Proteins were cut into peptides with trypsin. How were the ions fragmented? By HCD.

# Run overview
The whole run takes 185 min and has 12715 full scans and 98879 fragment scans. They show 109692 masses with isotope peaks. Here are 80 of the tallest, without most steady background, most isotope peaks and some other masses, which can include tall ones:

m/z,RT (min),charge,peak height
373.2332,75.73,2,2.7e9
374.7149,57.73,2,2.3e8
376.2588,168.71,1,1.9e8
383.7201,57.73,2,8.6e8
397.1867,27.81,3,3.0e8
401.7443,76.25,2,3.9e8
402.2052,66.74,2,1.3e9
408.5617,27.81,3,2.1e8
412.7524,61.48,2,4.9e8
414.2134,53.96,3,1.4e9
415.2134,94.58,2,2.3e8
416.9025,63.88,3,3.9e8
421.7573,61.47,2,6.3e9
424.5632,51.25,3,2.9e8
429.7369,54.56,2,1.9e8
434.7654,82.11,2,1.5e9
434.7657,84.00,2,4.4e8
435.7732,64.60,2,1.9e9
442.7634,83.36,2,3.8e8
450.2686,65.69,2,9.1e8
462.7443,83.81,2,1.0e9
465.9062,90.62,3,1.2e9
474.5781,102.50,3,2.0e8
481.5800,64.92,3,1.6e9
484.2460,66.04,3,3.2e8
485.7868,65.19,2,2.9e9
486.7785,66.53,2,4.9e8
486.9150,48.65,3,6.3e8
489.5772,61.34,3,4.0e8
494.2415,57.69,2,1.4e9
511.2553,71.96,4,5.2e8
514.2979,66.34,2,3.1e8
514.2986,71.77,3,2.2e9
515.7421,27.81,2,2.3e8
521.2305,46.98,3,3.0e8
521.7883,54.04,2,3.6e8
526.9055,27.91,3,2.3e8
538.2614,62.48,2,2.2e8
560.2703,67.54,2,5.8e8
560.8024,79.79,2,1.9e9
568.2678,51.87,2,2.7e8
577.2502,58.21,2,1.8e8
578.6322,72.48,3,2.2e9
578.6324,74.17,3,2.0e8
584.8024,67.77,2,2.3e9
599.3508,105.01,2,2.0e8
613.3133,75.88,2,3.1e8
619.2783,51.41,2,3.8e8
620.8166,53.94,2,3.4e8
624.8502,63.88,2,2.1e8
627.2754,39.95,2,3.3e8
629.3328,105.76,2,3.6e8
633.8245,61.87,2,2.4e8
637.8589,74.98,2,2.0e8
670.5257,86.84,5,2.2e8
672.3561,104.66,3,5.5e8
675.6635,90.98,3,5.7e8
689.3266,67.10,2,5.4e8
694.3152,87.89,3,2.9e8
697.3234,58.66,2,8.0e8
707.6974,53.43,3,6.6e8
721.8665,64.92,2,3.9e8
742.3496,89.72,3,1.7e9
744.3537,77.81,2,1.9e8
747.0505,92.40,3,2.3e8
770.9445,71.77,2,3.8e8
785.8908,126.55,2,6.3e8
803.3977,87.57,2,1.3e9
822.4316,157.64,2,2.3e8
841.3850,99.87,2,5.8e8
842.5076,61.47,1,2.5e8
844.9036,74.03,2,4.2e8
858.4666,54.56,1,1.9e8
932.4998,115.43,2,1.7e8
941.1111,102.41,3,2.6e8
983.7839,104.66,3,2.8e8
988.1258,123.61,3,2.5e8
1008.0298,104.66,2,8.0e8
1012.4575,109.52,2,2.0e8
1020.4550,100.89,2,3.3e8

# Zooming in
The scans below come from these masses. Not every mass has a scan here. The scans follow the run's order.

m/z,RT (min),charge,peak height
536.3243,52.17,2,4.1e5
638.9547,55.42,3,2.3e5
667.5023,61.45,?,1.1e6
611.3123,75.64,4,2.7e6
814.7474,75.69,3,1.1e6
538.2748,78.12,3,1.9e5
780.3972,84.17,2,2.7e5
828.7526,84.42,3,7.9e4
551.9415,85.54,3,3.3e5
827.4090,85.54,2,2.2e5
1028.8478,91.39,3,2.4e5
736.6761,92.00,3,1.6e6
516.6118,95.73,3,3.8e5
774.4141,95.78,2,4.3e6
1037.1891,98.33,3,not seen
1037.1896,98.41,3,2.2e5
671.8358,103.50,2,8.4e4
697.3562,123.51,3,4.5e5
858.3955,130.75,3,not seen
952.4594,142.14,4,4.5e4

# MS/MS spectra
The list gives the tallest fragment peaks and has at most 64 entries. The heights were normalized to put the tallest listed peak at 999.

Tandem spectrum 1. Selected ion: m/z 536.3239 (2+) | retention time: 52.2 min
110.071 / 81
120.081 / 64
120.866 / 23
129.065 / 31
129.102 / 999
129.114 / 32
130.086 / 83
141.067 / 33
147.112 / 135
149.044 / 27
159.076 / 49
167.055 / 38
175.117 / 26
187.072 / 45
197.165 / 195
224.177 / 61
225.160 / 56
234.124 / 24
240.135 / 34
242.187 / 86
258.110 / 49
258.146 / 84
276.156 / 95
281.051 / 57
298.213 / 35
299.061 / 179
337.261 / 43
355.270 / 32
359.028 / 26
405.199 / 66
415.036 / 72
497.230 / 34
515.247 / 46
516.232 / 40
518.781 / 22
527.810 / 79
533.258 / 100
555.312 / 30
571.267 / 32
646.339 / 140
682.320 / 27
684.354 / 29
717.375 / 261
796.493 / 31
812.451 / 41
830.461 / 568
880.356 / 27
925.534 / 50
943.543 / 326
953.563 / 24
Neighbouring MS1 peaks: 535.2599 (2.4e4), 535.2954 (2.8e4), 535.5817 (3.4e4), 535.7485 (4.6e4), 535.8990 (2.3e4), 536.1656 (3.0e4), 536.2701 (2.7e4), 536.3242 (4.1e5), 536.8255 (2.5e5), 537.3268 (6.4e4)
Rank 1: KLLALQEEK
Match probability: 99%
Annotated peaks: y1-H2O at 129.10; y1-NH3 at 130.09; y1 at 147.11; b2-H2O at 224.18; b2-NH3 at 225.16; b2 at 242.19; internal QE at 258.11; y2-H2O at 258.15; y2 at 276.16; internal LLA at 298.21; b3-H2O at 337.26; b3 at 355.27; y3 at 405.20; y4-H2O at 515.25; y4-NH3 at 516.23; precursor-NH3^2+ at 527.81; y4 at 533.26; y5 at 646.34; y6 at 717.38; b7 at 796.49; y7-H2O at 812.45; y7 at 830.46; b8 at 925.53; y8 at 943.54

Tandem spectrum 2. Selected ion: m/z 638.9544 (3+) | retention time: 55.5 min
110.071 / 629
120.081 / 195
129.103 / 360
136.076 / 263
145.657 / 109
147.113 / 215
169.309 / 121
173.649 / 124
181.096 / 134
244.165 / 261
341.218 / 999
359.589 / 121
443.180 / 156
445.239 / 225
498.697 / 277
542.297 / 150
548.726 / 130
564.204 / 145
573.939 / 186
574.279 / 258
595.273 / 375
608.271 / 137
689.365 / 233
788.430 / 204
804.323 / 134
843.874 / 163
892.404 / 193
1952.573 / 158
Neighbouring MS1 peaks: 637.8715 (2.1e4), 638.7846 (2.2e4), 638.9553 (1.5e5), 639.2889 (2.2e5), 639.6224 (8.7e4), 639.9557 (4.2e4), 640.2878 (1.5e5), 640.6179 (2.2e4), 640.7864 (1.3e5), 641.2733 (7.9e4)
Rank 1: MPM(+15.99)ENENHQVFSNPPK
Match probability: 98%
Annotated peaks: immonium H at 110.07; immonium F at 120.08; y1-H2O at 129.10; y1 at 147.11; y2 at 244.17; y3 at 341.22; y5 at 542.30; y15^3+ at 595.27; y6 at 689.37; y7 at 788.43; y14^2+ at 843.87; y15^2+ at 892.40

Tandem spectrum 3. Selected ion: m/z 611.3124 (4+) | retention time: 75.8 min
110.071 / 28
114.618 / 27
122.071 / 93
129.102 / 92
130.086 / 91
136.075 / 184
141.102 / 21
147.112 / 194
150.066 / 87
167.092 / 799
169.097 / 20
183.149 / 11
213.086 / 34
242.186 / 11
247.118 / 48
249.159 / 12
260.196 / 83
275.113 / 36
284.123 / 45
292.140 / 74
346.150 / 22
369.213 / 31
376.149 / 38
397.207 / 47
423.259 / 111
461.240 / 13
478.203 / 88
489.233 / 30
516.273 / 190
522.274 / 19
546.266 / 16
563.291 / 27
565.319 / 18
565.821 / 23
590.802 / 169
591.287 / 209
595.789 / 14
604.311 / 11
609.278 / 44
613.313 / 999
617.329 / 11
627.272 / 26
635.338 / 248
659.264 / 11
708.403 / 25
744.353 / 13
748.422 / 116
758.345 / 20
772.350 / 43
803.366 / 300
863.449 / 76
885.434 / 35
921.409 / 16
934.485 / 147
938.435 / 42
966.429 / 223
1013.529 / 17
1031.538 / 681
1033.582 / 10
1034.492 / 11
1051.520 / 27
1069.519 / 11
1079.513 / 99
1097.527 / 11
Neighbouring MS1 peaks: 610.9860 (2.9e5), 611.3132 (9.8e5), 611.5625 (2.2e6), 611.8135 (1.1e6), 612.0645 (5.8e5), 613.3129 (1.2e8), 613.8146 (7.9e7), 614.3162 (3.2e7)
Rank 1: SHVSSEPYEPISPPQVPVVHEK
Match probability: 50%
Close rivals: WLHERGQEFRRPC(+57.02)TLSELK (prob. 5%); none of these (prob. 45%)
The fragments do not clearly separate these candidates.
Annotated peaks (top candidate): immonium H at 110.07; y1-H2O at 129.10; y1-NH3 at 130.09; immonium Y at 136.08; y1 at 147.11; y10^2+ at 565.32; y10^2+ M+1 at 565.82; b6 at 627.27; y6 at 708.40; y19-NH3^2+ at 1051.52

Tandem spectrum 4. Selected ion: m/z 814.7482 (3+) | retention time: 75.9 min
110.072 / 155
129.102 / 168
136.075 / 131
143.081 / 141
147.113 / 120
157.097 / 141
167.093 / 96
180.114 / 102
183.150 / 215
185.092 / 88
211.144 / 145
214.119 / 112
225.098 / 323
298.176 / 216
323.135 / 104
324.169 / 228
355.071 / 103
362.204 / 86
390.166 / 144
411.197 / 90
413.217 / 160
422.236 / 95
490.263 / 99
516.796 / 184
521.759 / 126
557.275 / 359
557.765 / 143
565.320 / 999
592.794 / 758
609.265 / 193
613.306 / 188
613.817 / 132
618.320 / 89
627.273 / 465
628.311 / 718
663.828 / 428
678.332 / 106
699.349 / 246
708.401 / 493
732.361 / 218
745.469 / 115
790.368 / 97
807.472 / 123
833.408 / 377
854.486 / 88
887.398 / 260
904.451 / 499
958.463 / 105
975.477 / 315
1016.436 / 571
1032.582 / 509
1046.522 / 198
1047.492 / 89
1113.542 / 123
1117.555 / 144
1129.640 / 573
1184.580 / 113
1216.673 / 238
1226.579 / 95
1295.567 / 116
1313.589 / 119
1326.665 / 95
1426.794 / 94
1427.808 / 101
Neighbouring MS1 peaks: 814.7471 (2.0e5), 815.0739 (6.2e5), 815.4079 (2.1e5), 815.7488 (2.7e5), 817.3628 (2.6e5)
Rank 1: SHVSSEPYEPISPPQVPVVHEK
Match probability: 99%
Annotated peaks: immonium H at 110.07; y1-H2O at 129.10; immonium Y at 136.08; y1 at 147.11; internal SP-CO at 157.10; internal PI-CO at 183.15; internal SP at 185.09; internal PI at 211.14; b2 at 225.10; internal PIS at 298.18; b3 at 324.17; internal EPY at 390.17; b4 at 411.20; y3 at 413.22; internal PPQV at 422.24; y9^2+ at 516.80; y10^2+ at 565.32; b6-H2O at 609.27; b6 at 627.27; y6 at 708.40; y7 at 807.47; b8 at 887.40; b9 at 1016.44; y9 at 1032.58; y10 at 1129.64; y11 at 1216.67; b11 at 1226.58; b12-H2O at 1295.57; b12 at 1313.59; y13 at 1426.79; y13 M+1 at 1427.81

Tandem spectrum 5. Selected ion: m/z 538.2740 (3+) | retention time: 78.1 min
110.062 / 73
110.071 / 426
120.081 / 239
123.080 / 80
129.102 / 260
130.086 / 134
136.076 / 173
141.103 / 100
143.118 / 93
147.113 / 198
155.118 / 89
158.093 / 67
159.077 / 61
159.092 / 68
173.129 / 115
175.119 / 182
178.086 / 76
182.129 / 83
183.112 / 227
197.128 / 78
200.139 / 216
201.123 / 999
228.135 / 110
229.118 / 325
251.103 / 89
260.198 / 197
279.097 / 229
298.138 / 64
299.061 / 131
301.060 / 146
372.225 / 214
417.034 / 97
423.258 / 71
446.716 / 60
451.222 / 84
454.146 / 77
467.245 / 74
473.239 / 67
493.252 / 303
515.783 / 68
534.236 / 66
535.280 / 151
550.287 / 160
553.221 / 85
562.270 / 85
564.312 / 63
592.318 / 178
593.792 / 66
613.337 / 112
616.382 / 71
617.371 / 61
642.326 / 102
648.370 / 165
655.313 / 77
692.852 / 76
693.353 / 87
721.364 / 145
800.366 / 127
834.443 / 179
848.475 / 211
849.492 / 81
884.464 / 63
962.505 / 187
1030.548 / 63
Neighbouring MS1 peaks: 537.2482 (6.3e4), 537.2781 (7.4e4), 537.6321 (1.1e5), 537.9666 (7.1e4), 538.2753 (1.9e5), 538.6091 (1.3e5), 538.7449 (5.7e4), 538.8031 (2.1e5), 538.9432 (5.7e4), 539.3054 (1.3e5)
Rank 1: DLTPSHQLEVGGGFR
Match probability: 99%
Annotated peaks: immonium H at 110.07; immonium F at 120.08; y1-NH3 at 158.09; y1 at 175.12; a2 at 201.12; b2 at 229.12; y9-NH3^2+ at 473.24; y5 at 493.25; y10^2+ at 550.29; y6 at 592.32; y12^2+ at 642.33; y13^2+ at 692.85; y13^2+ M+1 at 693.35; y7 at 721.36; y8 at 834.44; y9 at 962.51

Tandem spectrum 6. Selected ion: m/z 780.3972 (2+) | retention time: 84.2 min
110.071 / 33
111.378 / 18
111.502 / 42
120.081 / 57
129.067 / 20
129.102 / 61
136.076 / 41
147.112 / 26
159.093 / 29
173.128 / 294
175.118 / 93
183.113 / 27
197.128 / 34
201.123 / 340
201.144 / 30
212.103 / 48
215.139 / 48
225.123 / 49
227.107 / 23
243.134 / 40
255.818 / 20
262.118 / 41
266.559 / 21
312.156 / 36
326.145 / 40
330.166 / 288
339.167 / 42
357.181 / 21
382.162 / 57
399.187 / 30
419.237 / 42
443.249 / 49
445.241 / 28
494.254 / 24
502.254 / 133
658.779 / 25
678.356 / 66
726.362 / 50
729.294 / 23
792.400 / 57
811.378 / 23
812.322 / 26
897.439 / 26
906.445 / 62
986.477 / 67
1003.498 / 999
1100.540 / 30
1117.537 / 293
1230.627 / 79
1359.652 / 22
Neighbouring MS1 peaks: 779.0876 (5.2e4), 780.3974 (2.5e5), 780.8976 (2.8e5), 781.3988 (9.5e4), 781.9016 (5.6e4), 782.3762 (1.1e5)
Rank 1: SLELNPNNSTAMLR
Match probability: 99%
Annotated peaks: a2 at 173.13; y1 at 175.12; b2-H2O at 183.11; b2 at 201.12; internal NP at 212.10; internal LE-CO at 215.14; internal LE-H2O at 225.12; internal LE at 243.13; b3-H2O at 312.16; internal NPN at 326.15; b3 at 330.17; y3 at 419.24; b4 at 443.25; y9^2+ at 502.25; y6 at 678.36; y7 at 792.40; y8 at 906.45; y9-NH3 at 986.48; y9 at 1003.50; y10 at 1117.54; y11 at 1230.63; y12 at 1359.65

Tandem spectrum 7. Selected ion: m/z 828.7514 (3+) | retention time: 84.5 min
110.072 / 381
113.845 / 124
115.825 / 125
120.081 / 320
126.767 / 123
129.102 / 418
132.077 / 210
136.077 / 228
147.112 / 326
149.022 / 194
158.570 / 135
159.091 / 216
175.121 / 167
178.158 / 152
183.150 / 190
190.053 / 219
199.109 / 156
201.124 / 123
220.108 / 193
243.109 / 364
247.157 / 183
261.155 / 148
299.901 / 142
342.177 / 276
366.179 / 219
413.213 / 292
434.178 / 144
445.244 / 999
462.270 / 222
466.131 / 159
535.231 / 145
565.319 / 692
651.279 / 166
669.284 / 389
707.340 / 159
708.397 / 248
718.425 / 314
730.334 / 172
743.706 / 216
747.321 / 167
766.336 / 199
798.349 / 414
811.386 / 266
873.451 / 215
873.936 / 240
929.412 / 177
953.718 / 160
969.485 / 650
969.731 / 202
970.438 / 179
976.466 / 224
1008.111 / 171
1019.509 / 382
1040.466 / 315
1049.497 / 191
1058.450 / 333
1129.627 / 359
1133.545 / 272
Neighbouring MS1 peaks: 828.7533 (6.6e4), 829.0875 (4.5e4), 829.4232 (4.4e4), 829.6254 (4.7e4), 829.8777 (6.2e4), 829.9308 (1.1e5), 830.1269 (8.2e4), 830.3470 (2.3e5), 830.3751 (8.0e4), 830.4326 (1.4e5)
Rank 1: (+42.01)-SHVSSEPYEPISPPQVPVVHEK
Match probability: 30%
Close rivals: none of these (prob. 70%)
Annotated peaks: immonium H at 110.07; y1-H2O at 129.10; immonium Y at 136.08; y1 at 147.11; b3 at 366.18; y3 at 413.21; y10^2+ at 565.32; b6-H2O at 651.28; b6 at 669.28; y6 at 708.40; b7 at 766.34; b8 at 929.41; b9 at 1058.45; y10 at 1129.63

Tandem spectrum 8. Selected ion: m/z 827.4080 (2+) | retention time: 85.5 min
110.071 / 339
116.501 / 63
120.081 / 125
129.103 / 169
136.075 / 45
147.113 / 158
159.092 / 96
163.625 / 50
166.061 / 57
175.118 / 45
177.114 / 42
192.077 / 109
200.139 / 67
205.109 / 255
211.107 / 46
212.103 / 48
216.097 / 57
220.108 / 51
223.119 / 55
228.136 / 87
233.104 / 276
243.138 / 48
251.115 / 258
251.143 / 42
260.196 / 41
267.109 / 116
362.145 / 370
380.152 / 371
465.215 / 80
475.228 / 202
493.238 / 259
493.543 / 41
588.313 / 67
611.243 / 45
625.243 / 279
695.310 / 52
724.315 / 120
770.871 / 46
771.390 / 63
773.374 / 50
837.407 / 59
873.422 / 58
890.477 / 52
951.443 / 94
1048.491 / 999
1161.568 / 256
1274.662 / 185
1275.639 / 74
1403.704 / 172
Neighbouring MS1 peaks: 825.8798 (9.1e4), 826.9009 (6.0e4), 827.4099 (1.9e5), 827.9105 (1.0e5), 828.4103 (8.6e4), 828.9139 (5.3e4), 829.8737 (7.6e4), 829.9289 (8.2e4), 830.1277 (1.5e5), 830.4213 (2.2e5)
Rank 1: (+42.01)-AHEILPNLVC(+57.02)C(+57.02)SAK
Match probability: 85%
Close rivals: none of these (prob. 15%)
Annotated peaks: immonium H at 110.07; y1-H2O at 129.10; y1 at 147.11; y2-H2O at 200.14; internal PN at 212.10; a2 at 223.12; internal NL at 228.14; b2-H2O at 233.10; b2 at 251.12; internal HE at 267.11; b3-H2O at 362.15; b3 at 380.15; y4 at 465.22; b4-H2O at 475.23; b4 at 493.24; b5-H2O at 588.31; y5 at 625.24; y6 at 724.32; y13^2+ at 770.87; y7 at 837.41; y8 at 951.44; y9 at 1048.49; y10 at 1161.57; y11 at 1274.66; y12 at 1403.70

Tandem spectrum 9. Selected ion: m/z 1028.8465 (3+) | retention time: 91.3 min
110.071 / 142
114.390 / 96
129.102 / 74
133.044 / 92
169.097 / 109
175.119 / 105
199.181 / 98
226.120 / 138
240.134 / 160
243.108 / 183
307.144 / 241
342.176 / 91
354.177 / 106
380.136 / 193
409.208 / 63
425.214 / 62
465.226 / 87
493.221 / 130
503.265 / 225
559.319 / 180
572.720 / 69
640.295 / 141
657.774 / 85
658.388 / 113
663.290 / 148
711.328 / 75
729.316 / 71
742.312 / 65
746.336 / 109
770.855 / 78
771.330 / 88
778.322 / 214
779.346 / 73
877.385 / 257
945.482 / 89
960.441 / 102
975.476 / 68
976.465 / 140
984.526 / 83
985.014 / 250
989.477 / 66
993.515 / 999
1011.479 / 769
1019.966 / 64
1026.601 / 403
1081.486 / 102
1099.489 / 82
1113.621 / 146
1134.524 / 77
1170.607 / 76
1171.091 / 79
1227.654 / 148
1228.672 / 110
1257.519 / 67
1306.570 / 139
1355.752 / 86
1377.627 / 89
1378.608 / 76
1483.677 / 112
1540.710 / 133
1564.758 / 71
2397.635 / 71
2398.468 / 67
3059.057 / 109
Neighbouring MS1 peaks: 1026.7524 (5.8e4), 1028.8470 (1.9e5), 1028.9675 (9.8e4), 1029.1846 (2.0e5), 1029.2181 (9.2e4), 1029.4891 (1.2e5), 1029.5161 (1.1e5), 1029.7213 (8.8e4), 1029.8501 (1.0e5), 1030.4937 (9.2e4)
Rank 1: NQVSSQ(+0.98)TPQQPPTSTFQNSPSALVSTPVR
Match probability: 75%
Close rivals: NQVSSQTPQQ(+0.98)PPTSTFQNSPSALVSTPVR (prob. 5%); NQVSSQTPQ(+0.98)QPPTSTFQNSPSALVSTPVR (prob. 5%); none of these (prob. 15%)
The doubt is over which residue is modified.
Annotated peaks (top candidate): y1 at 175.12; b2 at 243.11; b3 at 342.18; internal PQQ at 354.18; y5 at 559.32; y6 at 658.39; b7-NH3 at 729.32; b7 at 746.34; y19-H2O^2+ at 984.53; y19-NH3^2+ at 985.01; y19^2+ at 993.52; y10 at 1026.60; b10-H2O at 1081.49; b10 at 1099.49; y11 at 1113.62; y12 at 1227.65; y13 at 1355.75; b13-NH3 at 1377.63

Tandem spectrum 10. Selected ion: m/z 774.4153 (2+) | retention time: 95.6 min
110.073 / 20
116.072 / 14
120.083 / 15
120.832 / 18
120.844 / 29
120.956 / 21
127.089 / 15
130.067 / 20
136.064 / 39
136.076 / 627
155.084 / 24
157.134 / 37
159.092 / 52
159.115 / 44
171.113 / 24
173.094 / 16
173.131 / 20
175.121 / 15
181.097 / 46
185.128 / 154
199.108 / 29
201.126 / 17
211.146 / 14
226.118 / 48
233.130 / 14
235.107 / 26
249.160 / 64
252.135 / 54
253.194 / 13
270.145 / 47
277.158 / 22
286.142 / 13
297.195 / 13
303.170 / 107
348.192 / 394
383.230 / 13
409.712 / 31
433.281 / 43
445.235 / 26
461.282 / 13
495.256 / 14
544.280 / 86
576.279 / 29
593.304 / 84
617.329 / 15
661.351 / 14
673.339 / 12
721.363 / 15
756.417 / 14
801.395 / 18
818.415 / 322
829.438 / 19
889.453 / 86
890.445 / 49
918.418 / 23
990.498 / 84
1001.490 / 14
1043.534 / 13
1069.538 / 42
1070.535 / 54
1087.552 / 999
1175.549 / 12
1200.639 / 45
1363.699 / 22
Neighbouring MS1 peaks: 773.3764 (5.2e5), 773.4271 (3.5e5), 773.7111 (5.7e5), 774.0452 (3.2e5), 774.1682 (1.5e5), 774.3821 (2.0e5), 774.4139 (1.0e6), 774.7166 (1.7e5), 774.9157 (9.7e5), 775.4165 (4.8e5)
Rank 1: LAYLPTAPQPFSSR
Match probability: 99%
Annotated peaks: immonium F at 120.08; immonium Y at 136.08; a2 at 157.13; internal PT-CO at 171.11; internal TA at 173.09; y1 at 175.12; internal PT-H2O at 181.10; b2 at 185.13; internal PT at 199.11; internal LP at 211.15; internal PQ at 226.12; internal AY at 235.11; internal PTA-H2O at 252.14; internal PTA at 270.15; b3 at 348.19; internal LPTA at 383.23; y7^2+ at 409.71; internal PTAPQ at 495.26; y10^2+ at 544.28; y5-NH3 at 576.28; y5 at 593.30; y6 at 721.36; y7-NH3 at 801.40; y7 at 818.42; y8 at 889.45; y9 at 990.50; y10-H2O at 1069.54; y10-NH3 at 1070.54; y10 at 1087.55; y11 at 1200.64; y12 at 1363.70

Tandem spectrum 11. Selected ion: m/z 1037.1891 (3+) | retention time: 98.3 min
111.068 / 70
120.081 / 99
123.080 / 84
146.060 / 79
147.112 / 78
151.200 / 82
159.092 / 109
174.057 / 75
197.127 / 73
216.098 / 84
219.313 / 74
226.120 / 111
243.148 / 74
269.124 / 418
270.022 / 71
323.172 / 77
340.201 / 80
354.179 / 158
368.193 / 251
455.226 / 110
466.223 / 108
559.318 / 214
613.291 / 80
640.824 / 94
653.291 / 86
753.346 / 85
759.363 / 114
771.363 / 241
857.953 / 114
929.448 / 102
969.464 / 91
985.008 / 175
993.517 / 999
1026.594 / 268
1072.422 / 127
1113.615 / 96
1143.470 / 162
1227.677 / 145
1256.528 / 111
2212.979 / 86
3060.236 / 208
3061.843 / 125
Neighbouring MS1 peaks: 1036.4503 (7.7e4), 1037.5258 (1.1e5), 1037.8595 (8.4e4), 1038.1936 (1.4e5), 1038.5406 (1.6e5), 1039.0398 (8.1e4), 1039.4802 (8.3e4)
Rank 1: (+26.02)-NQVSSQTPQQPPTSTFQNSPSALVSTPVR
Match probability: 40%
Close rivals: none of these (prob. 60%)
Annotated peaks: immonium F at 120.08; internal PV at 197.13; internal SQ at 216.10; internal PQ at 226.12; b2 at 269.12; internal QPP at 323.17; a3 at 340.20; internal PQQ at 354.18; b3 at 368.19; b4 at 455.23; y5 at 559.32; b6-NH3 at 653.29; b7-H2O at 753.35; b7 at 771.36; y19-NH3^2+ at 985.01; y19^2+ at 993.52; y10 at 1026.59; y11 at 1113.62; y12 at 1227.68

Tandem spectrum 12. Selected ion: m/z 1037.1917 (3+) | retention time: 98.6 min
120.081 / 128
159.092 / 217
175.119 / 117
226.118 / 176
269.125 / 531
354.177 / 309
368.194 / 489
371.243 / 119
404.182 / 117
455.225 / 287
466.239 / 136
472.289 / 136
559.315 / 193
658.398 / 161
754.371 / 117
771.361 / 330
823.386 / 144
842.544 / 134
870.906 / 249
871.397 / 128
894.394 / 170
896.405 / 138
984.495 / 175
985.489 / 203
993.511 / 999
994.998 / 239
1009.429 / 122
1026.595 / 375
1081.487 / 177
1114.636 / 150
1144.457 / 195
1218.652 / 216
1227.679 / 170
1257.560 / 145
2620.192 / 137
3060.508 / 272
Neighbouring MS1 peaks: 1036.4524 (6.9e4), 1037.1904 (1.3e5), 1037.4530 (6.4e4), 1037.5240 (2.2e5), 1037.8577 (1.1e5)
Rank 1: (+26.02)-NQVSSQTPQQPPTSTFQNSPSALVSTPVR
Match probability: 40%
Close rivals: none of these (prob. 60%)
Annotated peaks: immonium F at 120.08; y1 at 175.12; internal PQ at 226.12; b2 at 269.13; internal PQQ at 354.18; b3 at 368.19; y3 at 371.24; b4 at 455.23; y4 at 472.29; y5 at 559.32; y6 at 658.40; b7 at 771.36; y19^2+ at 993.51; y10 at 1026.60; y12 at 1227.68

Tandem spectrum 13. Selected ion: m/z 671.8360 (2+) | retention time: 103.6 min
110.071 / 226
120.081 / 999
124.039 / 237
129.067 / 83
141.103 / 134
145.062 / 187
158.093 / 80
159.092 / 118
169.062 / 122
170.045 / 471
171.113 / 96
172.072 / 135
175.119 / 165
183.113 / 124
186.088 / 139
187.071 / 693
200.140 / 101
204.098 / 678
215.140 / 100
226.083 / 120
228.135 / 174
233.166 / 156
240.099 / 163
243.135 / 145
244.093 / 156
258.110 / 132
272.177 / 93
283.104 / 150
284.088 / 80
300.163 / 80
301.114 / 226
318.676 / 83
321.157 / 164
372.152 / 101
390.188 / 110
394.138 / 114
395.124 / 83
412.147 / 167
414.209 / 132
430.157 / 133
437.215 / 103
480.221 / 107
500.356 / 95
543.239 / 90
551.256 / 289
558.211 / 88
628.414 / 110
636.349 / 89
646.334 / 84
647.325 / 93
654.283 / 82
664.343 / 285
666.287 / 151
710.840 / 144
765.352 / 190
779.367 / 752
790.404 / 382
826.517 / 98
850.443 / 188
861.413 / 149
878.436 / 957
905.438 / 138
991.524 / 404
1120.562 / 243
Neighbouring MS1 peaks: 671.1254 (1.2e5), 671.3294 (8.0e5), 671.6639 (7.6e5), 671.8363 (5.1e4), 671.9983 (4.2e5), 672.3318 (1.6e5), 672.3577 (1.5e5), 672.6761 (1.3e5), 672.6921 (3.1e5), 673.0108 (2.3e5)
Rank 1: (+26.02)-GGPTVDPEELFR
Match probability: 30%
Close rivals: none of these (prob. 70%)
Annotated peaks: immonium F at 120.08; y1-NH3 at 158.09; y1 at 175.12; b4-H2O at 321.16; b8 at 779.37; y6 at 790.40; y7 at 905.44

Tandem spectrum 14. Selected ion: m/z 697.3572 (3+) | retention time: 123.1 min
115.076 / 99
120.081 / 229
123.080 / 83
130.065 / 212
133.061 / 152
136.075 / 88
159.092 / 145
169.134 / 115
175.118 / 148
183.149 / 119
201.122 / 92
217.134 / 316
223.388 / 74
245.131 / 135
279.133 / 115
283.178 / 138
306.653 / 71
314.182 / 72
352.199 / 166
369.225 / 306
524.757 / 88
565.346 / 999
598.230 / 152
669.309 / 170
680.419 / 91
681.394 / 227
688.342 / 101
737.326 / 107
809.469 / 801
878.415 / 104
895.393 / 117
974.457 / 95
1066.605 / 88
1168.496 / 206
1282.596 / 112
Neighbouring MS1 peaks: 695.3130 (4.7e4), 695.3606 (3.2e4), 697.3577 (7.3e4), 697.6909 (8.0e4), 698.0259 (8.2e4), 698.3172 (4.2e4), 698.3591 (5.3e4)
Rank 1: LPGDPPC(+57.02)WTSGLPFPVPPR
Match probability: 90%
Annotated peaks: immonium F at 120.08; immonium W at 159.09; y1 at 175.12; a2 at 183.15; y5^2+ at 283.18; y3-NH3 at 352.20; y3 at 369.23; y5 at 565.35; b7 at 737.33; y7 at 809.47; y10 at 1066.61; b11 at 1168.50

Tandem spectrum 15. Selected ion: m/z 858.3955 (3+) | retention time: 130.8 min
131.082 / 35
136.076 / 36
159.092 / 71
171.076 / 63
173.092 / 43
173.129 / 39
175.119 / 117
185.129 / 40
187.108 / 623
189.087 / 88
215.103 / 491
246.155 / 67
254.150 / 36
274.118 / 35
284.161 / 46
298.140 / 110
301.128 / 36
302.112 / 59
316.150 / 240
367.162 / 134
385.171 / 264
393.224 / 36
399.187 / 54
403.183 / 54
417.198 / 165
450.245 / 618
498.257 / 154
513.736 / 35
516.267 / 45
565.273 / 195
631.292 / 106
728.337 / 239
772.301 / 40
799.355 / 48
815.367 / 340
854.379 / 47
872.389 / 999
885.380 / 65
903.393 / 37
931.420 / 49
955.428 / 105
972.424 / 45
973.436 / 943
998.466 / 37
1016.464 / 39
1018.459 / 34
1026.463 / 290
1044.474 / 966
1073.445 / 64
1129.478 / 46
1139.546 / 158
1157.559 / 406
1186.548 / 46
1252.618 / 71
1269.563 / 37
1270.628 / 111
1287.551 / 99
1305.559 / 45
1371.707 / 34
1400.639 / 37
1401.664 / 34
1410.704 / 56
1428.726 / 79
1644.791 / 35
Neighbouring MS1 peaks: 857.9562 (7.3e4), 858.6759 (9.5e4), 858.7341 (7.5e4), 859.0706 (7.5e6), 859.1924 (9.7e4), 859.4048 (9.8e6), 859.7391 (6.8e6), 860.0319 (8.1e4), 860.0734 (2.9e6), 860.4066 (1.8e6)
Rank 1: not identified

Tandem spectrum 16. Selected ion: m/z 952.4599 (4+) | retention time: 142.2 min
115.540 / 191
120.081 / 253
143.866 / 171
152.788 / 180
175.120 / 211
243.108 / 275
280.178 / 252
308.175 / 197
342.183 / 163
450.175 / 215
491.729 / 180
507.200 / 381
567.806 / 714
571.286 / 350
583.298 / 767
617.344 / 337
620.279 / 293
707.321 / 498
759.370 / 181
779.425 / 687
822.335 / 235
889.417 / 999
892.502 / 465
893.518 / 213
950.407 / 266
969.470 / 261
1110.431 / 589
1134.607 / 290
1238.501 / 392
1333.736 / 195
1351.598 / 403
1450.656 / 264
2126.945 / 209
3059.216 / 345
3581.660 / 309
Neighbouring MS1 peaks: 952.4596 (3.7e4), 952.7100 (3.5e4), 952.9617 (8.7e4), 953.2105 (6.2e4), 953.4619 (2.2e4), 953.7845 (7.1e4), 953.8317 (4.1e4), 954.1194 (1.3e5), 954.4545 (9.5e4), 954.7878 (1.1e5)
Rank 1: (+57.02)-HLFQPVINQVVDFYQPTC(+57.02)IVLQC(+57.02)GADSLGC(+57.02)DR
Match probability: 40%
Close rivals: H(+57.02)LFQPVINQVVDFYQPTC(+57.02)IVLQC(+57.02)GADSLGC(+57.02)DR (prob. 30%); none of these (prob. 30%)
The doubt is over which residue is modified.
Annotated peaks (top candidate): immonium F at 120.08; y1 at 175.12; internal NQ at 243.11; a2 at 280.18; b2 at 308.18; y3 at 450.18; y4 at 507.20; b9^2+ at 567.81; b4 at 583.30; b10^2+ at 617.34; y5 at 620.28; y6 at 707.32; b6 at 779.43; y7 at 822.34; b7 at 892.50; y9 at 950.41; y10 at 1110.43; b9 at 1134.61; y11 at 1238.50; y12 at 1351.60; y13 at 1450.66

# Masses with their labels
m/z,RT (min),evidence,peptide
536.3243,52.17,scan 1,KLLALQEEK
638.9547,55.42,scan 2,MPM(+15.99)ENENHQVFSNPPK
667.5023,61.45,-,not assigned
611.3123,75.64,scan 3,SHVSSEPYEPISPPQVPVVHEK (uncertain)
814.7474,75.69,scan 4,SHVSSEPYEPISPPQVPVVHEK
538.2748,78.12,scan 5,DLTPSHQLEVGGGFR
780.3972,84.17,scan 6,SLELNPNNSTAMLR
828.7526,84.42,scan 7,(+42.01)-SHVSSEPYEPISPPQVPVVHEK (only a guess)
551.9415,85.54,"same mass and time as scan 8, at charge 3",(+42.01)-AHEILPNLVC(+57.02)C(+57.02)SAK
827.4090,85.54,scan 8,(+42.01)-AHEILPNLVC(+57.02)C(+57.02)SAK
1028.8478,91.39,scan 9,NQVSSQ(+0.98)TPQQPPTSTFQNSPSALVSTPVR (site uncertain)
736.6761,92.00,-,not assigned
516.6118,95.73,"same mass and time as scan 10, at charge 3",LAYLPTAPQPFSSR
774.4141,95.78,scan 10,LAYLPTAPQPFSSR
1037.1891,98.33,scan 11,(+26.02)-NQVSSQTPQQPPTSTFQNSPSALVSTPVR (only a guess)
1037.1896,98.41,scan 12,(+26.02)-NQVSSQTPQQPPTSTFQNSPSALVSTPVR (only a guess)
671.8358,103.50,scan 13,(+26.02)-GGPTVDPEELFR (only a guess)
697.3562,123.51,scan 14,LPGDPPC(+57.02)WTSGLPFPVPPR
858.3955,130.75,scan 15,not assigned
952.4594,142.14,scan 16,(+57.02)-HLFQPVINQVVDFYQPTC(+57.02)IVLQC(+57.02)GADSLGC(+57.02)DR (only a guess)